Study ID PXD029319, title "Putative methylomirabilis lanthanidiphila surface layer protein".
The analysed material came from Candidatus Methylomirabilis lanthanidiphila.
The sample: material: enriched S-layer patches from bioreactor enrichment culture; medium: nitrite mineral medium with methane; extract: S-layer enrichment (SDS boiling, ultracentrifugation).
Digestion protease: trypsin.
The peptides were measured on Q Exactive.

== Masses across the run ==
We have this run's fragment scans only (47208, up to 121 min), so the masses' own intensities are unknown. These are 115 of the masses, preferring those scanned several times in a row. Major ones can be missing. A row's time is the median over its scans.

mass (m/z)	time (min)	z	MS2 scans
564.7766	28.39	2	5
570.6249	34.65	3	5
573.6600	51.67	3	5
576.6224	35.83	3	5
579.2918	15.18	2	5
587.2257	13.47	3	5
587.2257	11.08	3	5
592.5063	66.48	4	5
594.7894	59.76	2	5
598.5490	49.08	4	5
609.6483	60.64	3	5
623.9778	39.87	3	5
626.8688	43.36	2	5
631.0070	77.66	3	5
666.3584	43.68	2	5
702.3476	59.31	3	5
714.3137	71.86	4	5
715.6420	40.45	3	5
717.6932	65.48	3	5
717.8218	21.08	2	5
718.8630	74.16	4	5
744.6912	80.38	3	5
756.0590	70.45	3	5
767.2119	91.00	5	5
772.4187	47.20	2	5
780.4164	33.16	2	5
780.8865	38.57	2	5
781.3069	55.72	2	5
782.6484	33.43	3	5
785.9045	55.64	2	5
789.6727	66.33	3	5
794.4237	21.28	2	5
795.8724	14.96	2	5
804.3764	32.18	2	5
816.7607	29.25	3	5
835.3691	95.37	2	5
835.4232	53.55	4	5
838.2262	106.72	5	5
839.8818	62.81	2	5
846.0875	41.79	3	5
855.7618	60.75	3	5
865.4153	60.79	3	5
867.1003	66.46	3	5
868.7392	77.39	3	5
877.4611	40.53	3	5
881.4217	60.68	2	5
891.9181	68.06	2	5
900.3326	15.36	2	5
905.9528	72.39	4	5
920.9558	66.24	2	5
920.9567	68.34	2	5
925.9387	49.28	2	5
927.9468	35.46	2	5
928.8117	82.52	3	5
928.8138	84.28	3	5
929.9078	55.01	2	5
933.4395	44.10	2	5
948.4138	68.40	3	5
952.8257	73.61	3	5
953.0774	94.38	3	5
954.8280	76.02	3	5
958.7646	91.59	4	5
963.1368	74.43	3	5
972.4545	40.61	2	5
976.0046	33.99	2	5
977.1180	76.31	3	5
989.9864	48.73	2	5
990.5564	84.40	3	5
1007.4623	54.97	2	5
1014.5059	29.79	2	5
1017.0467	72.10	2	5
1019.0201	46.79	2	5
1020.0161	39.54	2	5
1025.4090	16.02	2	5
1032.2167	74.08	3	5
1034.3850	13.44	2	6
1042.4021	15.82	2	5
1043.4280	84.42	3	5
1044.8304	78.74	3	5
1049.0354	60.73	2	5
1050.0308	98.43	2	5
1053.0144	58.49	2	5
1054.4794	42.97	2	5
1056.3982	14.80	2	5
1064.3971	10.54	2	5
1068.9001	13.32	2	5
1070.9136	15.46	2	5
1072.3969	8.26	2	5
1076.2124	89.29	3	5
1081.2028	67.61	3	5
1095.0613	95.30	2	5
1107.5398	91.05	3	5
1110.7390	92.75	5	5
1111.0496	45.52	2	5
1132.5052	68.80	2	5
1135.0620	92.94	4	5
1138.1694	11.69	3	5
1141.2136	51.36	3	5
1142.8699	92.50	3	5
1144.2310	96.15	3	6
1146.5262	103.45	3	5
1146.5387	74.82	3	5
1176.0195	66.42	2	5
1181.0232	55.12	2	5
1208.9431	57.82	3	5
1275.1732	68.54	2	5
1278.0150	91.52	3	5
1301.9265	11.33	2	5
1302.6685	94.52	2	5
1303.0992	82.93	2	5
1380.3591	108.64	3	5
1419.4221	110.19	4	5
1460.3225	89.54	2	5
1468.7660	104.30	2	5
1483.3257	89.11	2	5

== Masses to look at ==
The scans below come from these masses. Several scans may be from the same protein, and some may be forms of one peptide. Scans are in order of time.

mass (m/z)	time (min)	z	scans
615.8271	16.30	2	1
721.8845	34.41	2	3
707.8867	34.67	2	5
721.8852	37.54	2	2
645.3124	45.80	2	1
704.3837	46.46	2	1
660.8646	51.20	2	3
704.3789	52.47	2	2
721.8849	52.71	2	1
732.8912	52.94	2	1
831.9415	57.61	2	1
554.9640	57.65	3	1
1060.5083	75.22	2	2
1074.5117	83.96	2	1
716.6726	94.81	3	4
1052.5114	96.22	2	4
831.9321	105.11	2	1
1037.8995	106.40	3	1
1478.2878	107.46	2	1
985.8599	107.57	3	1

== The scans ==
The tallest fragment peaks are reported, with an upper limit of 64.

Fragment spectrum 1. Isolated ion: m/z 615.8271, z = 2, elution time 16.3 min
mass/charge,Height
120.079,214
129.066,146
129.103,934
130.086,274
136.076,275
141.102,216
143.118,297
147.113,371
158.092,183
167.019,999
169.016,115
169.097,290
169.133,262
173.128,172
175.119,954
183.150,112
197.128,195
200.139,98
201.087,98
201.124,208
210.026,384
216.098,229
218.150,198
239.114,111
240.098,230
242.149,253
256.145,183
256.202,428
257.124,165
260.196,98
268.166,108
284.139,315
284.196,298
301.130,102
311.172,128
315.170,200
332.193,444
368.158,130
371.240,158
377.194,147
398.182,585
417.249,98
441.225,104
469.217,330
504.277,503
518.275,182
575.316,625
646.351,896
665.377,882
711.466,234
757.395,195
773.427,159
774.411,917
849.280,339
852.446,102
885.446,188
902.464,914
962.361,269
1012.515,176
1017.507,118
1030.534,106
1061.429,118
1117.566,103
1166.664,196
Explained peaks: 175.12 -> y1 +R | 417.25 -> y3 +LE | 504.28 -> y4 +S | 575.32 -> y5 +A | 646.35 -> y6 +A | 774.41 -> y7 +Q | 902.46 -> y8 +Q | 1030.53 -> y9 +Q | 1117.57 -> y10 +S | 201.12 -> b2 +LS | 158.09 -> y1-NH3 | 315.17 -> y6-NH3²⁺ | 757.40 -> y7-NH3 | 885.45 -> y8-NH3 | 1012.52 -> y9-H2O | 311.17 -> b3-H2O | 173.13 -> a2
Rank 1: LSQQQAASLER (high)
From: Ammonia monooxygenase (MELA_02442, A0A564ZNC4)

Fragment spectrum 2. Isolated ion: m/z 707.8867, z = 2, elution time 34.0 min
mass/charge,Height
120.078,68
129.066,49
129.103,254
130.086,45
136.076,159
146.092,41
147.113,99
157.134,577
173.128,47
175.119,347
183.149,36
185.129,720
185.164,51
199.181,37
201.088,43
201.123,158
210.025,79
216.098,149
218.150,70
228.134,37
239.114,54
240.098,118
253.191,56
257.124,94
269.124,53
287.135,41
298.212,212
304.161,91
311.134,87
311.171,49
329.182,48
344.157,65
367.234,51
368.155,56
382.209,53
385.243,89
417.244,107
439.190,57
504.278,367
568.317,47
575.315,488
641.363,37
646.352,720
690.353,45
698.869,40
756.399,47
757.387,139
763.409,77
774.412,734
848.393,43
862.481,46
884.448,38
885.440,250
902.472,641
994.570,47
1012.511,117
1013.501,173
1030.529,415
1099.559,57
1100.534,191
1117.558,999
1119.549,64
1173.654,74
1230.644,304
Relative to scan 1, this peptide measures about 184.12 Da heavier. Recurring here: scan 1's y3, y4, y5, y6, y7, y8, y9 and y10. Shifted by that mass: that scan's b2 to 385.24 (b4 here).
Explained peaks: 175.12 -> y1 +R | 304.16 -> y2 +E | 417.24 -> y3 +L | 504.28 -> y4 +S | 575.32 -> y5 +A | 646.35 -> y6 +A | 774.41 -> y7 +Q | 902.47 -> y8 +Q | 1030.53 -> y9 +Q | 1117.56 -> y10 +S | 1230.64 -> y11 +L | 185.13 -> b2 +AL | 298.21 -> b3 +L | 385.24 -> b4 +S | 641.36 -> b6 +QQ | 287.14 -> y2-NH3 | 756.40 -> y7-H2O | 757.39 -> y7-NH3 | 885.44 -> y8-NH3 | 1012.51 -> y9-H2O | 1013.50 -> y9-NH3 | 1099.56 -> y10-H2O | 1100.53 -> y10-NH3 | 367.23 -> b4-H2O | 157.13 -> a2 | 173.13 -> internal-LS-CO | 201.12 -> internal-LS | 216.10 -> internal-SQ | 257.12 -> internal-QQ | 311.17 -> internal-LSQ-H2O | 329.18 -> internal-LSQ | 344.16 -> internal-SQQ
Rank 1: ALLSQQQAASLER (high)
From: Ammonia monooxygenase (MELA_02442, A0A564ZNC4)

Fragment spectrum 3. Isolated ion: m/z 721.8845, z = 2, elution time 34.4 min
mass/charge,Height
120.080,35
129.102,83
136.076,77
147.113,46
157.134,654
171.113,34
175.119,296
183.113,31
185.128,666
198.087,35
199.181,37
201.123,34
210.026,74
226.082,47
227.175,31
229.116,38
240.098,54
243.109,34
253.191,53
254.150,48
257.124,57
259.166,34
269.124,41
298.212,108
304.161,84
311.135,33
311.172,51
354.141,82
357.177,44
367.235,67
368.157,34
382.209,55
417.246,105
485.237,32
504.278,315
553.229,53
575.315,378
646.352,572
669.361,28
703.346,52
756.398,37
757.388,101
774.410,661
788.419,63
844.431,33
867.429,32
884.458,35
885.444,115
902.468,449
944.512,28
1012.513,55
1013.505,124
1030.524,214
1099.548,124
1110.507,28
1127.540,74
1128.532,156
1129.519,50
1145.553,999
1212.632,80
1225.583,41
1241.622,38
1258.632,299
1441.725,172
Compared with scan 2, this peptide measures about 28.00 Da heavier. Shared peaks include scan 2's y2, y3, y4, y5, y6, y7, y8 and y9. Moved by the same mass: that scan's b6 to 669.36, y10 to 1145.55, y11 to 1258.63.
Explained peaks: 175.12 -> y1 +R | 304.16 -> y2 +E | 417.25 -> y3 +L | 504.28 -> y4 +S | 575.32 -> y5 +A | 646.35 -> y6 +A | 774.41 -> y7 +Q | 902.47 -> y8 +Q | 1030.52 -> y9 +Q | 1145.55 -> y10 +S[Formyl] | 1258.63 -> y11 +L | 185.13 -> b2 +AL | 298.21 -> b3 +L | 669.36 -> b6 +S[Formyl]QQ | 756.40 -> y7-H2O | 757.39 -> y7-NH3 | 884.46 -> y8-H2O | 885.44 -> y8-NH3 | 1012.51 -> y9-H2O | 1013.51 -> y9-NH3 | 1127.54 -> y10-H2O | 1128.53 -> y10-NH3 | 1241.62 -> y11-NH3 | 157.13 -> a2 | 183.11 -> internal-SL-H2O | 199.18 -> internal-LL-CO | 201.12 -> internal-SL | 227.18 -> internal-LL | 229.12 -> internal-LS[Formyl] | 257.12 -> internal-QQ | 357.18 -> internal-LS[Formyl]Q | 485.24 -> internal-LS[Formyl]QQ
Rank 1: ALLS[Formyl]QQQAASLER (fairly high)
From: Ammonia monooxygenase (MELA_02442, A0A564ZNC4)

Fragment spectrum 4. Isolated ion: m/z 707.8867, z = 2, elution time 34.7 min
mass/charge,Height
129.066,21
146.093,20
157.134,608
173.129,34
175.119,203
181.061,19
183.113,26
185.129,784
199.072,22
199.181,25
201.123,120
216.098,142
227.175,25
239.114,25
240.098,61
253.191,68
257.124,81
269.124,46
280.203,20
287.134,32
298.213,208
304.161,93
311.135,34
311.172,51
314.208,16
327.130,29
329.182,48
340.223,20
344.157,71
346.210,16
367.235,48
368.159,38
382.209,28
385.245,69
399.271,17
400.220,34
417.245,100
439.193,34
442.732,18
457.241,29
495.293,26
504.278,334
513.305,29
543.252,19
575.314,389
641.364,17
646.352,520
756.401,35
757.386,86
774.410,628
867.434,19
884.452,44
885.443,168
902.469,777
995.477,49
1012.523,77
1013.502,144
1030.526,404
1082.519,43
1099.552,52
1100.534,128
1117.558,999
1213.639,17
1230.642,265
Same precursor as scan 2. Recurring here: that scan's y4, y5, y6, y7, y8, y9, y10 and y11.
Explained peaks: 175.12 -> y1 +R | 304.16 -> y2 +E | 417.25 -> y3 +L | 504.28 -> y4 +S | 575.31 -> y5 +A | 646.35 -> y6 +A | 774.41 -> y7 +Q | 902.47 -> y8 +Q | 1030.53 -> y9 +Q | 1117.56 -> y10 +S | 1230.64 -> y11 +L | 185.13 -> b2 +AL | 298.21 -> b3 +L | 385.25 -> b4 +S | 513.31 -> b5 +Q | 641.36 -> b6 +Q | 287.13 -> y2-NH3 | 400.22 -> y3-NH3 | 756.40 -> y7-H2O | 757.39 -> y7-NH3 | 884.45 -> y8-H2O | 885.44 -> y8-NH3 | 442.73 -> y8-H2O²⁺ | 1012.52 -> y9-H2O | 1013.50 -> y9-NH3 | 1099.55 -> y10-H2O | 1100.53 -> y10-NH3 | 280.20 -> b3-H2O | 367.24 -> b4-H2O | 495.29 -> b5-H2O | 157.13 -> a2 | 173.13 -> internal-LS-CO | 183.11 -> internal-LS-H2O | 199.18 -> internal-LL-CO | 201.12 -> internal-LS | 216.10 -> internal-SQ | 227.18 -> internal-LL | 257.12 -> internal-QQ | 311.17 -> internal-LSQ-H2O | 314.21 -> internal-LLS | 329.18 -> internal-LSQ | 344.16 -> internal-SQQ | 457.24 -> internal-LSQQ
Rank 1: ALLSQQQAASLER (high)
From: Ammonia monooxygenase (MELA_02442, A0A564ZNC4)

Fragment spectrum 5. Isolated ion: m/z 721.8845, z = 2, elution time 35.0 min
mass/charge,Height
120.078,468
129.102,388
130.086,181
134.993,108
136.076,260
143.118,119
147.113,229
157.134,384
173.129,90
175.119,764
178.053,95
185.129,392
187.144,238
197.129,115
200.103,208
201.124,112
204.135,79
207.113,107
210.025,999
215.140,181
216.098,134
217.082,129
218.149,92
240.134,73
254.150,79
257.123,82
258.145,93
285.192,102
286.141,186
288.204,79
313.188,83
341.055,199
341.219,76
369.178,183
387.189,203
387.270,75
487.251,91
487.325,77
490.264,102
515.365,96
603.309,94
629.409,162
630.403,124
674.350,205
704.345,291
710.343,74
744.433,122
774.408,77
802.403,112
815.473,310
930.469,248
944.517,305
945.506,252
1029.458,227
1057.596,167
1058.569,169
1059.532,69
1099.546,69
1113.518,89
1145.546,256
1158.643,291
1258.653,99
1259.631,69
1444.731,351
The same precursor as scan 3. A modification may sit on another residue here, which would move the fragments between the two sites. Shared peaks include scan 3's b2, y1, y10 and y11.
Explained peaks: 175.12 -> y1 +R | 603.31 -> y5 | 674.35 -> y6 +A | 802.40 -> y7 +Q | 930.47 -> y8 +Q | 1145.55 -> y10 +SQ | 1258.65 -> y11 +L | 185.13 -> b2 +AL | 157.13 -> a2
Rank 1: ALLSQQQAAS[Formyl]LER (medium)
From: Ammonia monooxygenase (MELA_02442, A0A564ZNC4), if the peptide is right

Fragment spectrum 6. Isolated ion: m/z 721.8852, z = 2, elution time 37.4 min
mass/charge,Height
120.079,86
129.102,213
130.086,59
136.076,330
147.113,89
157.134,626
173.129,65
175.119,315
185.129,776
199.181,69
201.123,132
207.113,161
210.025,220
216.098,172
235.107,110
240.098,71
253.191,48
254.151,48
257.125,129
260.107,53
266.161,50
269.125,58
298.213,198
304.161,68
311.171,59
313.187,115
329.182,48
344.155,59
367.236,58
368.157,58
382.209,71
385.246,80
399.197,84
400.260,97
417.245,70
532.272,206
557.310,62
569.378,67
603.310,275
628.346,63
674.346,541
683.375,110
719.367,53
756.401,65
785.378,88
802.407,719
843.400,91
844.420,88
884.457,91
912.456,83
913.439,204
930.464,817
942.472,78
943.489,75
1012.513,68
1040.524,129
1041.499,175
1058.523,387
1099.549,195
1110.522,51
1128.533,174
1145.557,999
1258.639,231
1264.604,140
The same precursor as scan 3, but 3 min later. A modification may sit on another residue here, which would move the fragments between the two sites. Shared peaks include that scan's b2, b3, y1, y2, y3, y10 and y11.
Explained peaks: 175.12 -> y1 +R | 304.16 -> y2 +E | 417.25 -> y3 +L | 532.27 -> y4 +S[Formyl] | 603.31 -> y5 +A | 674.35 -> y6 +A | 802.41 -> y7 +Q | 930.46 -> y8 +Q | 1058.52 -> y9 +Q | 1145.56 -> y10 +S | 1258.64 -> y11 +L | 185.13 -> b2 +AL | 298.21 -> b3 +L | 385.25 -> b4 +S | 785.38 -> y7-NH3 | 912.46 -> y8-H2O | 913.44 -> y8-NH3 | 1041.50 -> y9-NH3 | 1128.53 -> y10-NH3 | 367.24 -> b4-H2O | 157.13 -> a2 | 173.13 -> internal-LS-CO | 201.12 -> internal-LS | 216.10 -> internal-SQ | 257.13 -> internal-QQ | 311.17 -> internal-LSQ-H2O | 329.18 -> internal-LSQ | 344.16 -> internal-SQQ | 399.20 -> internal-QQAA
Rank 1: ALLSQQQAAS[Formyl]LER (fairly high)
From: Ammonia monooxygenase (MELA_02442, A0A564ZNC4)

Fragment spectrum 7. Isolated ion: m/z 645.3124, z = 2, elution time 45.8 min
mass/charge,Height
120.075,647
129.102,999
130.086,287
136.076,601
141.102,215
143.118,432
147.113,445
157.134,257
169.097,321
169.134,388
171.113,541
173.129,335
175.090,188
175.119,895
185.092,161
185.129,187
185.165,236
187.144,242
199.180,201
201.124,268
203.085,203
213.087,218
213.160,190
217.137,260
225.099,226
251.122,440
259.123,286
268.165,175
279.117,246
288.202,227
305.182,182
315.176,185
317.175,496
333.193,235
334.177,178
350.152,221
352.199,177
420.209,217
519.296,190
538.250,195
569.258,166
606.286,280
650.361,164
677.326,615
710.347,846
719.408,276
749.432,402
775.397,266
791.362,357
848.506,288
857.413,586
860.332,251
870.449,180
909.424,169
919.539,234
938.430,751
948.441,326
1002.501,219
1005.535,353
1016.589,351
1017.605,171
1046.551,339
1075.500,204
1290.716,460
Explained peaks: 175.12 -> y1 +R | 420.21 -> y3 +MN | 606.29 -> y4 +W | 791.36 -> y6 +GQ | 938.43 -> y7 +F | 1075.50 -> y8 +H | 538.25 -> y8²⁺ | 352.20 -> b3 +TLH | 187.14 -> a2
Rank 1: TLHFGQWMNR (high)
From: Ammonia monooxygenase (MELA_02442, A0A564ZNC4)

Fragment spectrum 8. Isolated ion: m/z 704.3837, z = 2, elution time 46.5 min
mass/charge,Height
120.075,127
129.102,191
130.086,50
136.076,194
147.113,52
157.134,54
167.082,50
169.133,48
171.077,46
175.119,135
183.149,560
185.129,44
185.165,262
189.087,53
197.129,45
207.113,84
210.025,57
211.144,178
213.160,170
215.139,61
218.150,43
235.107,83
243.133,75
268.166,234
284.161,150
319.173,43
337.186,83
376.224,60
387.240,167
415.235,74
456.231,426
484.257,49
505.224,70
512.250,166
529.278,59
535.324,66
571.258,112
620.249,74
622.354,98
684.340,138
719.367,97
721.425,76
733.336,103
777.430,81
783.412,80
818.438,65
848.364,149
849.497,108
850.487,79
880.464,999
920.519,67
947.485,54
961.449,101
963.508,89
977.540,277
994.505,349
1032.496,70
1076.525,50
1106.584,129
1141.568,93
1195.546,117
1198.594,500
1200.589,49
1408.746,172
Explained peaks: 147.11 -> y1 +K | 218.15 -> y2 +A | 535.32 -> y5 +GFL | 622.35 -> y6 +S | 721.43 -> y7 +V | 920.52 -> y10 +AGA | 977.54 -> y11 +G | 1106.58 -> y12 +E | 189.09 -> b2 +ST | 129.10 -> y1-H2O | 130.09 -> y1-NH3 | 171.08 -> b2-H2O | 284.16 -> b3-H2O
Rank 1: STLEGAGAVSGFLAK (fairly high)
From: IPTL-CTERM protein sorting domain-containing protein (MELA_00855, A0A564ZIL9)

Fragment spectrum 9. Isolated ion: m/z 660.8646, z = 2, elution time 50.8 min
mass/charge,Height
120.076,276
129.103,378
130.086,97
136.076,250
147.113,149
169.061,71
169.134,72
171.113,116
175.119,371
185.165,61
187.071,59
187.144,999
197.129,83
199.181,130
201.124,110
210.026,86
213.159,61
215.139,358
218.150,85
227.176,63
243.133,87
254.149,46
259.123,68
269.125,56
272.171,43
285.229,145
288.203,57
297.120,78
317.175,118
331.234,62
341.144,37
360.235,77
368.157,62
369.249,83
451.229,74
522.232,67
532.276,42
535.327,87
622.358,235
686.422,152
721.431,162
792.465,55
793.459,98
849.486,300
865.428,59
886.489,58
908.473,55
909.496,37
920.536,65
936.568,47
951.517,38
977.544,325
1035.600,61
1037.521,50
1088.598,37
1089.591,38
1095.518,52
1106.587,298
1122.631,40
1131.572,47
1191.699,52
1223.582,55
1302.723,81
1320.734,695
Relative to scan 8, this peptide measures about 87.04 Da lighter. Recurring here: scan 8's y1, y2, y5, y6, y7, y11 and y12.
Explained peaks: 147.11 -> y1 +K | 218.15 -> y2 +A | 331.23 -> y3 +L | 535.33 -> y5 +GF | 622.36 -> y6 +S | 721.43 -> y7 +V | 792.47 -> y8 +A | 849.49 -> y9 +G | 977.54 -> y11 +GA | 1106.59 -> y12 +E | 215.14 -> b2 +TL | 129.10 -> y1-H2O | 130.09 -> y1-NH3 | 201.12 -> y2-NH3 | 197.13 -> b2-H2O | 187.14 -> a2 | 169.06 -> internal-EG-H2O | 171.11 -> internal-AV | 187.07 -> internal-EG | 243.13 -> internal-LE
Rank 1: TLEGAGAVSGFLAK (high)
From: IPTL-CTERM protein sorting domain-containing protein (MELA_00855, A0A564ZIL9)

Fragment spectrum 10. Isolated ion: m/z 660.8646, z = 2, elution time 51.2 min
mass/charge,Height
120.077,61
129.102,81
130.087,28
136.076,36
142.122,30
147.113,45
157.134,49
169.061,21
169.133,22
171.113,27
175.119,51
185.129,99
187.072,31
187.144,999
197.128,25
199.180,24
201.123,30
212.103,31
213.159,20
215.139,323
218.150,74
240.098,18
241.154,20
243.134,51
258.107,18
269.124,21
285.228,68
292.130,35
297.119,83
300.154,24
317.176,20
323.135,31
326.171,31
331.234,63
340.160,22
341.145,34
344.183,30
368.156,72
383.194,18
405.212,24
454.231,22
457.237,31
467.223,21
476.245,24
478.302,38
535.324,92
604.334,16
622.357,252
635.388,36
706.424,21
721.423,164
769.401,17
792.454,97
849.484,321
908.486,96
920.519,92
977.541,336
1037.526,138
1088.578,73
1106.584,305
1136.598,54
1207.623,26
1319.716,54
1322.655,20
Same precursor as scan 9 and at about the same time. The peaks in common include scan 9's y3, y5, y6, y7, y8, y9, y11 and y12.
Explained peaks: 147.11 -> y1 +K | 218.15 -> y2 +A | 331.23 -> y3 +L | 478.30 -> y4 +F | 535.32 -> y5 +G | 622.36 -> y6 +S | 721.42 -> y7 +V | 792.45 -> y8 +A | 849.48 -> y9 +G | 920.52 -> y10 +A | 977.54 -> y11 +G | 1106.58 -> y12 +E | 215.14 -> b2 +TL | 344.18 -> b3 +E | 129.10 -> y1-H2O | 130.09 -> y1-NH3 | 201.12 -> y2-NH3 | 1088.58 -> y12-H2O | 197.13 -> b2-H2O | 326.17 -> b3-H2O | 383.19 -> b4-H2O | 454.23 -> b5-H2O | 187.14 -> a2 | 157.13 -> internal-LA-CO | 169.06 -> internal-EG-H2O | 171.11 -> internal-AV | 185.13 -> internal-LA | 187.07 -> internal-EG | 240.10 -> internal-EGA-H2O | 243.13 -> internal-LE | 258.11 -> internal-EGA | 292.13 -> internal-SGF | 300.15 -> internal-LEG | 405.21 -> internal-SGFL
Rank 1: TLEGAGAVSGFLAK (high)
From: IPTL-CTERM protein sorting domain-containing protein (MELA_00855, A0A564ZIL9)

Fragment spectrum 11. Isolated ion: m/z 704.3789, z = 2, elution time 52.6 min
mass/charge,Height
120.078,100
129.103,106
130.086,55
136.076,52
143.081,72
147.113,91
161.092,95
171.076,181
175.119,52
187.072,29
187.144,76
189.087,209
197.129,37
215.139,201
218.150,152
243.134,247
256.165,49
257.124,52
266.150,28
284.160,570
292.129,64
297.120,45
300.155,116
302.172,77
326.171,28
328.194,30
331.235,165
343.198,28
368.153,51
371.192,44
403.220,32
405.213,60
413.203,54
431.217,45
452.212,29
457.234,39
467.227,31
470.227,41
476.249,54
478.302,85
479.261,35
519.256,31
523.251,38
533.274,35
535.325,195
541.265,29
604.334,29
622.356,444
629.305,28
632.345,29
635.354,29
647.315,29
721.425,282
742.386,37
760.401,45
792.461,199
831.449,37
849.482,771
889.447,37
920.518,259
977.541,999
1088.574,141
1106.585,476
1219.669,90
The same precursor as scan 8, but 6 min later. The peaks in common include that scan's y1, y2, y5, y6, y7, y10, y11 and y12.
Explained peaks: 147.11 -> y1 +K | 218.15 -> y2 +A | 331.24 -> y3 +L | 478.30 -> y4 +F | 535.33 -> y5 +G | 622.36 -> y6 +S | 721.43 -> y7 +V | 792.46 -> y8 +A | 849.48 -> y9 +G | 920.52 -> y10 +A | 977.54 -> y11 +G | 1106.59 -> y12 +E | 1219.67 -> y13 +L | 189.09 -> b2 +ST | 302.17 -> b3 +L | 431.22 -> b4 +E | 129.10 -> y1-H2O | 130.09 -> y1-NH3 | 1088.57 -> y12-H2O | 171.08 -> b2-H2O | 284.16 -> b3-H2O | 413.20 -> b4-H2O | 470.23 -> b5-H2O | 541.27 -> b6-H2O | 161.09 -> a2 | 403.22 -> a4 | 187.07 -> internal-EG | 187.14 -> internal-TL-CO | 197.13 -> internal-TL-H2O | 215.14 -> internal-TL | 243.13 -> internal-LE | 257.12 -> internal-GAGA | 292.13 -> internal-SGF | 300.16 -> internal-LEG | 371.19 -> internal-LEGA | 405.21 -> internal-SGFL
Rank 1: STLEGAGAVSGFLAK (high)
From: IPTL-CTERM protein sorting domain-containing protein (MELA_00855, A0A564ZIL9)

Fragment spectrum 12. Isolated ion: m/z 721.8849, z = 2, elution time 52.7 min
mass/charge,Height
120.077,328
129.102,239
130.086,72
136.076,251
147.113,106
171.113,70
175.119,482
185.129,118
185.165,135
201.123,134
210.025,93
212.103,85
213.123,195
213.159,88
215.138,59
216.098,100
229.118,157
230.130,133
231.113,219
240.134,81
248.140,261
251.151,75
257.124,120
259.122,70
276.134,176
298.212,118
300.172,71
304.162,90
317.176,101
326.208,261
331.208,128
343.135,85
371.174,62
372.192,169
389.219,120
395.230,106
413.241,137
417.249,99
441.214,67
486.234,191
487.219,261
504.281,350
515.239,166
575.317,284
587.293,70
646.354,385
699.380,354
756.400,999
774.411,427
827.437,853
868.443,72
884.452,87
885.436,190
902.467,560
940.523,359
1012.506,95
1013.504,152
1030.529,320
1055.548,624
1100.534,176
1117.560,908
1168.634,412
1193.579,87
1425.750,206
Same precursor as scan 6, but 15 min later. A modification may sit on another residue here, which would move the fragments between the two sites. Recurring here: that scan's y1, y2 and y3.
Explained peaks: 175.12 -> y1 +R | 304.16 -> y2 +E | 417.25 -> y3 +L | 504.28 -> y4 +S | 575.32 -> y5 +A | 646.35 -> y6 +A | 774.41 -> y7 +Q | 902.47 -> y8 +Q | 1030.53 -> y9 +Q | 1117.56 -> y10 +S | 213.12 -> b2 +[Formyl]-AL | 326.21 -> b3 +L | 413.24 -> b4 +S | 868.44 -> b8 | 756.40 -> y7-H2O | 884.45 -> y8-H2O | 885.44 -> y8-NH3 | 1013.50 -> y9-NH3 | 1100.53 -> y10-NH3 | 395.23 -> b4-H2O | 185.13 -> a2 | 298.21 -> a3 | 201.12 -> internal-LS | 216.10 -> internal-SQ | 257.12 -> internal-QQ
Rank 1: [Formyl]-ALLSQQQAASLER (fairly high)
From: Ammonia monooxygenase (MELA_02442, A0A564ZNC4)

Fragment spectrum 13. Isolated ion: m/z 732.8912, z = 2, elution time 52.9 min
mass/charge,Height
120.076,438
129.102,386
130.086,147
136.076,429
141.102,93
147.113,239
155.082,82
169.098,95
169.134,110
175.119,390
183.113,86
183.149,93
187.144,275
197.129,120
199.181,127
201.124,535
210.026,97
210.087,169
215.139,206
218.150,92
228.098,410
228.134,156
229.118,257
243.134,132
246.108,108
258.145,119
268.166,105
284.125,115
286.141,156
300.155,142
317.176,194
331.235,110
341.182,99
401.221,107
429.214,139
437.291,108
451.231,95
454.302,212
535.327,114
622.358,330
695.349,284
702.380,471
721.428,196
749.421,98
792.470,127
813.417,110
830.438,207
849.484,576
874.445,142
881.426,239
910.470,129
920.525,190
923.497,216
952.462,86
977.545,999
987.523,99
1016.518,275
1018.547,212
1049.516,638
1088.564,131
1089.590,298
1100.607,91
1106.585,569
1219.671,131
Compared with scan 8, this peptide measures about 57.02 Da heavier. Recurring here: that scan's y1, y2, y5, y6, y7, y10, y11 and y12. Shifted by that mass: scan 8's b2 to 246.11 (b3 here).
Explained peaks: 147.11 -> y1 +K | 218.15 -> y2 +A | 331.24 -> y3 +L | 535.33 -> y5 +GF | 622.36 -> y6 +S | 721.43 -> y7 +V | 792.47 -> y8 +A | 849.48 -> y9 +G | 920.53 -> y10 +A | 977.55 -> y11 +G | 1106.59 -> y12 +E | 1219.67 -> y13 +L | 246.11 -> b3 +GST | 129.10 -> y1-H2O | 130.09 -> y1-NH3 | 201.12 -> y2-NH3 | 1088.56 -> y12-H2O | 228.10 -> b3-H2O | 341.18 -> b4-H2O | 228.13 -> internal-GAV | 258.15 -> internal-AVS | 300.16 -> internal-LEG
Rank 1: GSTLEGAGAVSGFLAK (high)
From: IPTL-CTERM protein sorting domain-containing protein (MELA_00855, A0A564ZIL9)

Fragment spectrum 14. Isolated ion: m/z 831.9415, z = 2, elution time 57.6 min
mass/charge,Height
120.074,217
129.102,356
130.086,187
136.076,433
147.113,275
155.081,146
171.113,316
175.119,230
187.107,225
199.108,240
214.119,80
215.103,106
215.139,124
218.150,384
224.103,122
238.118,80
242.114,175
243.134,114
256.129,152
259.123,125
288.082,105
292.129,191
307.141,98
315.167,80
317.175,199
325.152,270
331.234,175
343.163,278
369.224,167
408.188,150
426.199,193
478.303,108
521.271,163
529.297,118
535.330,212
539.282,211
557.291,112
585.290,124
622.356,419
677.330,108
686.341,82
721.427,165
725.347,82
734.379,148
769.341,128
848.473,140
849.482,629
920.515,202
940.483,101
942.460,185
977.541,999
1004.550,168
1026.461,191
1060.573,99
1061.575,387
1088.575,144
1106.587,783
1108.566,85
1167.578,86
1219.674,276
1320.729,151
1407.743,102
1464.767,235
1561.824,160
Relative to scan 13, this peptide measures about 198.10 Da heavier. Shared peaks include that scan's y5, y6, y7, y9, y10, y11, y12 and y13.
Explained peaks: 147.11 -> y1 +K | 218.15 -> y2 +A | 331.23 -> y3 +L | 478.30 -> y4 +F | 535.33 -> y5 +G | 622.36 -> y6 +S | 721.43 -> y7 +V | 849.48 -> y9 +GA | 920.52 -> y10 +A | 977.54 -> y11 +G | 1106.59 -> y12 +E | 1219.67 -> y13 +L | 1320.73 -> y14 +T | 1407.74 -> y15 +S | 1464.77 -> y16 +G | 1561.82 -> y17 +P | 199.11 -> b2 +TP | 256.13 -> b3 +G | 343.16 -> b4 +S | 557.29 -> b6 +TL | 686.34 -> b7 +E | 942.46 -> b11 | 129.10 -> y1-H2O | 130.09 -> y1-NH3 | 1088.58 -> y12-H2O | 238.12 -> b3-H2O | 325.15 -> b4-H2O | 426.20 -> b5-H2O | 539.28 -> b6-H2O | 725.35 -> b8-H2O | 1167.58 -> b14-H2O | 171.11 -> a2 | 315.17 -> a4 | 529.30 -> a6 | 155.08 -> internal-PG | 187.11 -> internal-VS | 215.14 -> internal-TL | 224.10 -> internal-PGS-H2O | 242.11 -> internal-PGS | 243.13 -> internal-LE | 292.13 -> internal-SGF | 585.29 -> internal-PGSTLE
Rank 1: TPGSTLEGAGAVSGFLAK (high)
From: IPTL-CTERM protein sorting domain-containing protein (MELA_00855, A0A564ZIL9)

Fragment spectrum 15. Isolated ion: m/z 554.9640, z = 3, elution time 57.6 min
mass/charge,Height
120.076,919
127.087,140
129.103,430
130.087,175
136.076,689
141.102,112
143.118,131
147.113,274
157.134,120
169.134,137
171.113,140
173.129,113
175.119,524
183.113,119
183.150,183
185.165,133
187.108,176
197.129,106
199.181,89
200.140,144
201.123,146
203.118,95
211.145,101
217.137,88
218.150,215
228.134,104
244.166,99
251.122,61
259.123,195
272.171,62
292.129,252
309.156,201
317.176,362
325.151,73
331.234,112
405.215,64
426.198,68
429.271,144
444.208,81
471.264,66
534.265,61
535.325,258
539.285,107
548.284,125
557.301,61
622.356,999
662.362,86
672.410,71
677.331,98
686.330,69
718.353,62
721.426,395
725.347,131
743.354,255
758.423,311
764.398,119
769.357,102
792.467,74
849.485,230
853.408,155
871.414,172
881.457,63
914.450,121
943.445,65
The same neutral mass as scan 14, in a different charge state and at about the same time. Shared peaks include scan 14's b7, y1, y2, y3, y5, y6, y7 and y9.
Explained peaks: 147.11 -> y1 +K | 218.15 -> y2 +A | 331.23 -> y3 +L | 535.33 -> y5 +GF | 622.36 -> y6 +S | 721.43 -> y7 +V | 792.47 -> y8 +A | 849.49 -> y9 +G | 444.21 -> b5 | 686.33 -> b7 +LE | 743.35 -> b8 +G | 871.41 -> b10 +AG | 129.10 -> y1-H2O | 130.09 -> y1-NH3 | 200.14 -> y2-H2O | 201.12 -> y2-NH3 | 325.15 -> b4-H2O | 426.20 -> b5-H2O | 539.29 -> b6-H2O | 725.35 -> b8-H2O | 853.41 -> b10-H2O | 171.11 -> a2 | 228.13 -> a3 | 292.13 -> internal-SGF | 405.22 -> internal-SGFL
Rank 1: TPGSTLEGAGAVSGFLAK (high)
From: IPTL-CTERM protein sorting domain-containing protein (MELA_00855, A0A564ZIL9)

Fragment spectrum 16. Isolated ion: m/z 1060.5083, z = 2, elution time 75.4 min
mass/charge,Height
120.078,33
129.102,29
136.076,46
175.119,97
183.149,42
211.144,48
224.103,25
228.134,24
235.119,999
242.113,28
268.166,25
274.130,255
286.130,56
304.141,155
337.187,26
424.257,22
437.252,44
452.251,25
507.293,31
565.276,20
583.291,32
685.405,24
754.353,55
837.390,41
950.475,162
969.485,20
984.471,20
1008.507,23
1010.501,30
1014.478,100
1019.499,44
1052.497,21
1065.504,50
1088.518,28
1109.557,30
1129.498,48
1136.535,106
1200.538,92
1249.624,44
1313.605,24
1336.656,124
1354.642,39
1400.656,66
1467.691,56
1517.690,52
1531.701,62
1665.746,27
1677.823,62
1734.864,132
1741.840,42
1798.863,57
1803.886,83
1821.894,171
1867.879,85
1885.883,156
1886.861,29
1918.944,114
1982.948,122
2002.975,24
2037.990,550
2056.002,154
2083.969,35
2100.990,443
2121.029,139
Explained peaks: 175.12 -> y1 +R | 437.25 -> y3 +YV | 754.35 -> y6 +GME | 1014.48 -> y8 +LM[Oxidation] | 1129.50 -> y9 +D | 1200.54 -> y10 +A | 1313.61 -> y11 +I | 1400.66 -> y12 +S | 1531.70 -> y13 +M | 1741.84 -> y15 +PL | 1798.86 -> y16 +G | 1885.88 -> y17 +S | 1982.95 -> y18 +P | 235.12 -> b2 +HP | 837.39 -> y7-CH4SO | 950.48 -> y8-CH4SO | 1065.50 -> y9-CH4SO | 1136.54 -> y10-CH4SO | 1249.62 -> y11-CH4SO | 1336.66 -> y12-CH4SO | 1467.69 -> y13-CH4SO | 1734.86 -> y16-CH4SO | 1821.89 -> y17-CH4SO | 1867.88 -> y17-H2O | 1918.94 -> y18-CH4SO | 304.14 -> b3-H2O | 1088.52 -> b11-H2O | 1665.75 -> b16-H2O | 224.10 -> internal-PSG-H2O | 242.11 -> internal-PSG | 268.17 -> internal-GPL | 452.25 -> internal-PSGPL | 583.29 -> internal-PSGPLM | 136.08 -> immonium Y
Rank 1: HPSGPLMSIADLM[Oxidation]GMEYVR (high)
From: Ammonia monooxygenase (MELA_02442, A0A564ZNC4)

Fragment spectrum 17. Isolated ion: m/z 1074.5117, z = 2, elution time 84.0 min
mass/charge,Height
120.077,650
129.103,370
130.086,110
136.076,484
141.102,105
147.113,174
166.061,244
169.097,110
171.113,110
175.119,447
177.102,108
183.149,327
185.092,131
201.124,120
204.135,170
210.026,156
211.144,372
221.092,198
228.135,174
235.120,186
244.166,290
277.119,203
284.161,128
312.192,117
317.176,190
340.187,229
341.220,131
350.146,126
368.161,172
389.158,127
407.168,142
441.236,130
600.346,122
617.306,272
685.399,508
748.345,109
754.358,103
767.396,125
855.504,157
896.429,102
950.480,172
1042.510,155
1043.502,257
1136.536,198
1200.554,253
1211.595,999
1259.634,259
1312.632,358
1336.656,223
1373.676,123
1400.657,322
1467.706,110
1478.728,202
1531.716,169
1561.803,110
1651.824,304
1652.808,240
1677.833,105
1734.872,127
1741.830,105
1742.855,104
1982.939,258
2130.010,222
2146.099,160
Explained peaks: 175.12 -> y1 +R | 754.36 -> y6 | 1400.66 -> y12 | 1741.83 -> y15 +PLM | 1982.94 -> y18 +PSG | 166.06 -> b1 +[Formyl]-H | 350.15 -> b3 +PS | 407.17 -> b4 +G | 617.31 -> b6 +PL | 748.35 -> b7 +M | 950.48 -> y8-CH4SO | 1136.54 -> y10-CH4SO | 1336.66 -> y12-CH4SO | 1467.71 -> y13-CH4SO | 1677.83 -> y15-CH4SO | 389.16 -> b4-H2O | 235.12 -> a2 | 136.08 -> immonium Y
Rank 1: [Formyl]-HPSGPLMSIADLM[Oxidation]GMEYVR (very low)
From: Ammonia monooxygenase (MELA_02442, A0A564ZNC4), if the peptide is right

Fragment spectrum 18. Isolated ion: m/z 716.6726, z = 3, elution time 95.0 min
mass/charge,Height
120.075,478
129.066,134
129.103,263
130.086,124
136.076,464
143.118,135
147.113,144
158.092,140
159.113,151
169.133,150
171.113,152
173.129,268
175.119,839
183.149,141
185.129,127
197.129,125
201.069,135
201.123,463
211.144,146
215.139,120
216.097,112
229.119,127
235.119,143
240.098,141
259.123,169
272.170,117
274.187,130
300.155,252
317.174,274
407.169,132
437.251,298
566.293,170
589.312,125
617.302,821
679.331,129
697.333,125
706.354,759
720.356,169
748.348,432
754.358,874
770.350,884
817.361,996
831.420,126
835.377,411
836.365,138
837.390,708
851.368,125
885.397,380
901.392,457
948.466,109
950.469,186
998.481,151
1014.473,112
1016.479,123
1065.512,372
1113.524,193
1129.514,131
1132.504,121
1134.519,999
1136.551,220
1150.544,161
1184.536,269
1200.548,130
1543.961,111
Against scan 16, this peptide measures about 27.99 Da heavier. The peaks in common include that scan's b2, y1, y3, y6, y8, y9 and y10.
Explained peaks: 175.12 -> y1 +R | 274.19 -> y2 +V | 437.25 -> y3 +Y | 566.29 -> y4 +E | 697.33 -> y5 +M | 754.36 -> y6 +G | 901.39 -> y7 +M[Oxidation] | 1014.47 -> y8 +L | 1129.51 -> y9 +D | 1200.55 -> y10 +A | 235.12 -> b2 +HP | 407.17 -> b4 +S[Formyl]G | 617.30 -> b6 +PL | 748.35 -> b7 +M | 835.38 -> b8 +S | 948.47 -> b9 +I | 1134.52 -> b11 +AD | 158.09 -> y1-NH3 | 679.33 -> y5-H2O | 837.39 -> y7-CH4SO | 1065.51 -> y9-CH4SO | 300.16 -> b6-H2O²⁺ | 817.36 -> b8-H2O | 589.31 -> a6 | 720.36 -> a7 | 173.13 -> internal-SI-CO | 183.15 -> internal-PL-CO | 185.13 -> internal-IA | 201.12 -> internal-SI | 211.14 -> internal-PL | 229.12 -> internal-DL | 136.08 -> immonium Y
Rank 1: HPS[Formyl]GPLMSIADLM[Oxidation]GMEYVR (medium); or [Formyl]-HPSGPLMSIADLM[Oxidation]GMEYVR (very low); or HPS[Formyl]GPLMSIADLMGM[Oxidation]EYVR (very low)
From: Ammonia monooxygenase (MELA_02442, A0A564ZNC4)

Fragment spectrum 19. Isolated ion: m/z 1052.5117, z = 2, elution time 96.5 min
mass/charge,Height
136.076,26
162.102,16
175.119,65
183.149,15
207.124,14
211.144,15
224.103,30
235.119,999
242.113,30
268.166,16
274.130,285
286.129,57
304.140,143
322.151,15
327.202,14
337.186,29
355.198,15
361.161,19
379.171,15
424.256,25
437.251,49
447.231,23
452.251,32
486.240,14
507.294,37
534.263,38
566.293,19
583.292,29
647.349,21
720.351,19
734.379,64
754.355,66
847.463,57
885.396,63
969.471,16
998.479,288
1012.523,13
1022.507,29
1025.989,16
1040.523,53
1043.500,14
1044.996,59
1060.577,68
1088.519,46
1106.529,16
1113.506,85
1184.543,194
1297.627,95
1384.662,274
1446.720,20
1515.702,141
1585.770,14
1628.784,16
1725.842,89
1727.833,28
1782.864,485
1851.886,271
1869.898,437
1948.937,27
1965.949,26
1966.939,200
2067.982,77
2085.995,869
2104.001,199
Compared with scan 16, this peptide measures about 15.99 Da lighter. Shared peaks include scan 16's b2, y1, y3 and y6. Moved by the same mass: that scan's y8 to 998.48, y9 to 1113.51, y10 to 1184.54, y11 to 1297.63, y12 to 1384.66.
Explained peaks: 175.12 -> y1 +R | 437.25 -> y3 +YV | 566.29 -> y4 +E | 754.36 -> y6 +GM | 885.40 -> y7 +M | 998.48 -> y8 +L | 1113.51 -> y9 +D | 1184.54 -> y10 +A | 1297.63 -> y11 +I | 1384.66 -> y12 +S | 1515.70 -> y13 +M | 1628.78 -> y14 +L | 1725.84 -> y15 +P | 1782.86 -> y16 +G | 1869.90 -> y17 +S | 1966.94 -> y18 +P | 235.12 -> b2 +HP | 322.15 -> b3 +S | 379.17 -> b4 +G | 720.35 -> b7 +PLM | 1106.53 -> b11 | 1851.89 -> y17-H2O | 1948.94 -> y18-H2O | 304.14 -> b3-H2O | 361.16 -> b4-H2O | 1088.52 -> b11-H2O | 207.12 -> a2 | 1043.50 -> parent-H2O²⁺ | 2104.00 -> parent | 183.15 -> internal-PL-CO | 211.14 -> internal-PL | 224.10 -> internal-PSG-H2O | 242.11 -> internal-PSG | 268.17 -> internal-GPL | 355.20 -> internal-SGPL | 452.25 -> internal-PSGPL | 583.29 -> internal-PSGPLM | 136.08 -> immonium Y
Rank 1: HPSGPLMSIADLMGMEYVR (high)
From: Ammonia monooxygenase (MELA_02442, A0A564ZNC4)

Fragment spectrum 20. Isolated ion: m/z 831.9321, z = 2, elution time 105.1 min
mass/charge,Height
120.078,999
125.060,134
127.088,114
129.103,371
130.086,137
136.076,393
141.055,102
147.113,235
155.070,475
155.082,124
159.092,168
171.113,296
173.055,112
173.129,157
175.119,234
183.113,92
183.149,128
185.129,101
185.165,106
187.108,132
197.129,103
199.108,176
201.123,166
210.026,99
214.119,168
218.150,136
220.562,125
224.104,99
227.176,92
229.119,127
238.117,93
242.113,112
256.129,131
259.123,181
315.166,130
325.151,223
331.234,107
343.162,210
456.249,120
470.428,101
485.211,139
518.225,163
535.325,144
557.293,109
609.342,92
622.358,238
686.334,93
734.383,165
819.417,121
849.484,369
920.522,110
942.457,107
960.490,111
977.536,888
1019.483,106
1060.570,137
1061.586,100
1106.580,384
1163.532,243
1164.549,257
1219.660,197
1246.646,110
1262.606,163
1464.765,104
The same precursor as scan 14, but 48 min later. Shared peaks include that scan's y5, y6, y9, y10, y11, y12, y13 and y16.
Explained peaks: 147.11 -> y1 +K | 218.15 -> y2 +A | 331.23 -> y3 +L | 535.33 -> y5 +GF | 622.36 -> y6 +S | 849.48 -> y9 +GAV | 920.52 -> y10 +A | 977.54 -> y11 +G | 1106.58 -> y12 +E | 1219.66 -> y13 +L | 1464.77 -> y16 +GST | 199.11 -> b2 +TP | 256.13 -> b3 +G | 343.16 -> b4 +S | 557.29 -> b6 +TL | 686.33 -> b7 +E | 942.46 -> b11 | 129.10 -> y1-H2O | 130.09 -> y1-NH3 | 201.12 -> y2-NH3 | 238.12 -> b3-H2O | 325.15 -> b4-H2O | 171.11 -> a2 | 315.17 -> a4 | 127.09 -> internal-PG-CO | 155.08 -> internal-PG | 185.13 -> internal-LA | 187.11 -> internal-VS | 224.10 -> internal-PGS-H2O | 242.11 -> internal-PGS | 456.25 -> internal-PGSTL | 120.08 -> immonium F
Rank 1: TPGSTLEGAGAVSGFLAK (fairly high)
From: IPTL-CTERM protein sorting domain-containing protein (MELA_00855, A0A564ZIL9)

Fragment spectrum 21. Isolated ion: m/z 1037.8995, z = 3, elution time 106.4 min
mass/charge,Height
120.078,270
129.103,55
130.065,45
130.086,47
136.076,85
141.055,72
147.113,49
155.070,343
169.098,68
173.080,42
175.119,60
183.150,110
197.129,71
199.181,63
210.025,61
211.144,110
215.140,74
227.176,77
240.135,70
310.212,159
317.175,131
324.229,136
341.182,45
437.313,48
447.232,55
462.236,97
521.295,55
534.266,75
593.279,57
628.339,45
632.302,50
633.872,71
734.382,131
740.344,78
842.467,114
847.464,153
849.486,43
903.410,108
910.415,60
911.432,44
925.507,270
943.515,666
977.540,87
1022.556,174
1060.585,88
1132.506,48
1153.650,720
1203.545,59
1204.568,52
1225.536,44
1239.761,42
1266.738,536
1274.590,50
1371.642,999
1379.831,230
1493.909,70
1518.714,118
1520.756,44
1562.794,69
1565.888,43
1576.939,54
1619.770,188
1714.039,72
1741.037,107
Explained peaks: 147.11 -> y1 +K | 462.24 -> y3 +WE | 593.28 -> y4 +M | 740.34 -> y5 +F | 903.41 -> y6 +Y | 1132.51 -> y8 +TQ | 1203.55 -> y9 +A | 1274.59 -> y10 +A | 1371.64 -> y11 +P | 1518.71 -> y12 +F | 1619.77 -> y13 +T | 628.34 -> b4 | 842.47 -> b6 +TL | 943.52 -> b7 +T | 1153.65 -> b9 +PI | 1266.74 -> b10 +L | 633.87 -> b10²⁺ | 1379.83 -> b11 +L | 1741.04 -> b14 +ITF | 129.10 -> y1-H2O | 130.09 -> y1-NH3 | 925.51 -> b7-H2O | 1022.56 -> b8-H2O | 1576.94 -> b13-NH3 | 169.10 -> internal-PA | 183.15 -> internal-PI-CO | 197.13 -> internal-TL-H2O | 199.18 -> internal-IL-CO | 211.14 -> internal-PI | 215.14 -> internal-TL | 227.18 -> internal-IL | 240.14 -> internal-PAA | 324.23 -> internal-PIL | 341.18 -> internal-PAAT | 437.31 -> internal-PILL | 632.30 -> internal-PAATQY | 136.08 -> immonium Y
Rank 1: RWWVTLTPILLITFPAATQYFMWEK (fairly high)
From: Ammonia monooxygenase (MELA_02442, A0A564ZNC4)

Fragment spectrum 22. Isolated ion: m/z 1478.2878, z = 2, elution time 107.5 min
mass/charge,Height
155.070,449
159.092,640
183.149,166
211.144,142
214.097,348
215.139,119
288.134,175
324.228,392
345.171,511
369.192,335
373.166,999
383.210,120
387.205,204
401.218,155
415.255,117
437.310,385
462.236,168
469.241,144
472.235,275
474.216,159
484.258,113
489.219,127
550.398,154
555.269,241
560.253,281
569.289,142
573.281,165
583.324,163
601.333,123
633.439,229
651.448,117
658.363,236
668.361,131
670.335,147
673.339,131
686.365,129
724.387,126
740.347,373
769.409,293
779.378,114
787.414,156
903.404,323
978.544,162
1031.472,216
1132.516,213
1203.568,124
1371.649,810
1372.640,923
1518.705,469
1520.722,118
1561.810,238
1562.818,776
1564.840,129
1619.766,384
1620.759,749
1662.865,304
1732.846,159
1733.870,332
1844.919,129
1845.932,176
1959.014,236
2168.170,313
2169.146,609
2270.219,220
Compared with scan 21, the neutral mass is about 156.12 Da lighter. The peaks in common include scan 21's y3, y5, y6, y8, y9, y11, y12 and y13. Shifted by that mass: scan 21's b4 to 472.24 (b3 here), b6 to 686.37 (b5 here), b7 to 787.41 (b6 here).
Explained peaks: 462.24 -> y3 +WEK | 740.35 -> y5 +FM | 903.40 -> y6 +Y | 1031.47 -> y7 +Q | 1132.52 -> y8 +T | 1203.57 -> y9 +A | 1371.65 -> y11 +PA | 1518.71 -> y12 +F | 1619.77 -> y13 +T | 1732.85 -> y14 +I | 1845.93 -> y15 +L | 1959.01 -> y16 +L | 2169.15 -> y18 +PI | 2270.22 -> y19 +T | 373.17 -> b2 +WW | 472.24 -> b3 +V | 573.28 -> b4 +T | 686.37 -> b5 +L | 787.41 -> b6 +T | 555.27 -> b4-H2O | 668.36 -> b5-H2O | 769.41 -> b6-H2O | 345.17 -> a2 | 183.15 -> internal-PI-CO | 211.14 -> internal-PI | 215.14 -> internal-TL | 324.23 -> internal-PIL | 369.19 -> internal-WVT-H2O | 387.21 -> internal-WVT | 415.26 -> internal-VTLT | 437.31 -> internal-PILL | 469.24 -> internal-PAATQ | 550.40 -> internal-PILLI | 651.45 -> internal-PILLIT | 159.09 -> immonium W | 1620.76 -> y13 M+1
Rank 1: WWVTLTPILLITFPAATQYFMWEK (high)
From: Ammonia monooxygenase (MELA_02442, A0A564ZNC4)

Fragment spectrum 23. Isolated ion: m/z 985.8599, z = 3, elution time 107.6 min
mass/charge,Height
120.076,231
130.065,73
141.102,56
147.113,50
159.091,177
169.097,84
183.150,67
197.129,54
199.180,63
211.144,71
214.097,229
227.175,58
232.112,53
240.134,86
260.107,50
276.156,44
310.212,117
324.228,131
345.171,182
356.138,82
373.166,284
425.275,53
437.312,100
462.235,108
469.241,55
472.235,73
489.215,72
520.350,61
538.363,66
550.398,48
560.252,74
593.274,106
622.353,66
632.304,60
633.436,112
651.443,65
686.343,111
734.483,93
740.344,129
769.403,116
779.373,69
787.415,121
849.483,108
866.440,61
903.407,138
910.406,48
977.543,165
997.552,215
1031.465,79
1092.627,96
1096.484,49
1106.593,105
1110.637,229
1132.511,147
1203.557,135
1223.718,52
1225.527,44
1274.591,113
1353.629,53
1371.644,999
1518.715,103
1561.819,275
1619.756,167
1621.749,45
The same neutral mass as scan 22, at another charge and at about the same time. Recurring here: scan 22's y5, y6, y7, y8, y9, y11, y12 and y13.
Explained peaks: 147.11 -> y1 +K | 276.16 -> y2 +E | 462.24 -> y3 +W | 593.27 -> y4 +M | 740.34 -> y5 +F | 903.41 -> y6 +Y | 1031.47 -> y7 +Q | 1132.51 -> y8 +T | 1203.56 -> y9 +A | 1274.59 -> y10 +A | 1371.64 -> y11 +P | 1518.72 -> y12 +F | 1619.76 -> y13 +T | 373.17 -> b2 +WW | 472.24 -> b3 +V | 787.42 -> b6 +TLT | 997.55 -> b8 +PI | 1110.64 -> b9 +L | 1223.72 -> b10 +L | 1353.63 -> y11-H2O | 769.40 -> b6-H2O | 1092.63 -> b9-H2O | 345.17 -> a2 | 141.10 -> internal-PA-CO | 169.10 -> internal-PA | 183.15 -> internal-PI-CO | 199.18 -> internal-IL-CO | 211.14 -> internal-PI | 227.18 -> internal-IL | 240.13 -> internal-PAA | 324.23 -> internal-PIL | 425.28 -> internal-LTPI | 437.31 -> internal-PILL | 469.24 -> internal-PAATQ | 550.40 -> internal-PILLI | 632.30 -> internal-PAATQY | 651.44 -> internal-PILLIT | 159.09 -> immonium W
Rank 1: WWVTLTPILLITFPAATQYFMWEK (high)
From: Ammonia monooxygenase (MELA_02442, A0A564ZNC4)

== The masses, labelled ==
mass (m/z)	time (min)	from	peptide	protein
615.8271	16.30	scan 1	LSQQQAASLER	Ammonia monooxygenase (A0A564ZNC4)
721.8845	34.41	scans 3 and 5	ALLS[Formyl]QQQAASLER	Ammonia monooxygenase (A0A564ZNC4)
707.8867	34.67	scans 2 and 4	ALLSQQQAASLER	Ammonia monooxygenase (A0A564ZNC4)
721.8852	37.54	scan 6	ALLSQQQAAS[Formyl]LER	Ammonia monooxygenase (A0A564ZNC4)
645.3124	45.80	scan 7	TLHFGQWMNR	Ammonia monooxygenase (A0A564ZNC4)
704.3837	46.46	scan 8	STLEGAGAVSGFLAK	IPTL-CTERM protein sorting domain-containing protein (A0A564ZIL9)
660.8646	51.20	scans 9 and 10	TLEGAGAVSGFLAK	IPTL-CTERM protein sorting domain-containing protein (A0A564ZIL9)
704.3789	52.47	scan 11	STLEGAGAVSGFLAK	IPTL-CTERM protein sorting domain-containing protein (A0A564ZIL9)
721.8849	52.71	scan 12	[Formyl]-ALLSQQQAASLER	Ammonia monooxygenase (A0A564ZNC4)
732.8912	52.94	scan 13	GSTLEGAGAVSGFLAK	IPTL-CTERM protein sorting domain-containing protein (A0A564ZIL9)
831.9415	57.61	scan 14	TPGSTLEGAGAVSGFLAK	IPTL-CTERM protein sorting domain-containing protein (A0A564ZIL9)
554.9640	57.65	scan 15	TPGSTLEGAGAVSGFLAK	IPTL-CTERM protein sorting domain-containing protein (A0A564ZIL9)
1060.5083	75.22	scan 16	HPSGPLMSIADLM[Oxidation]GMEYVR	Ammonia monooxygenase (A0A564ZNC4)
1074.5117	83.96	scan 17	[Formyl]-HPSGPLMSIADLM[Oxidation]GMEYVR (only a guess)	Ammonia monooxygenase (A0A564ZNC4), if the peptide is right
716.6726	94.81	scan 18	HPS[Formyl]GPLMSIADLM[Oxidation]GMEYVR (site uncertain)	Ammonia monooxygenase (A0A564ZNC4)
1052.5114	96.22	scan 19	HPSGPLMSIADLMGMEYVR	Ammonia monooxygenase (A0A564ZNC4)
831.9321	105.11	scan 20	TPGSTLEGAGAVSGFLAK	IPTL-CTERM protein sorting domain-containing protein (A0A564ZIL9)
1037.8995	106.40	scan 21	RWWVTLTPILLITFPAATQYFMWEK	Ammonia monooxygenase (A0A564ZNC4)
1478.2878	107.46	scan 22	WWVTLTPILLITFPAATQYFMWEK	Ammonia monooxygenase (A0A564ZNC4)
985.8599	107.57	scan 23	WWVTLTPILLITFPAATQYFMWEK	Ammonia monooxygenase (A0A564ZNC4)

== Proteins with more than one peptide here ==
- Scans 1, 2, 3, 4, 6, 7, 12, 16, 18, 19, 21, 22 and 23: 6 peptides of Ammonia monooxygenase (MELA_02442, A0A564ZNC4). These scans cover residues 2-14, 53-77, 90-99 and 168-186 of its 243 residues. Scans 5 and 17 may belong here too.
- Scans 8, 9, 10, 11, 13, 14, 15 and 20: 4 peptides of IPTL-CTERM protein sorting domain-containing protein (MELA_00855, A0A564ZIL9). These scans cover residues 218-235 of its 316 residues.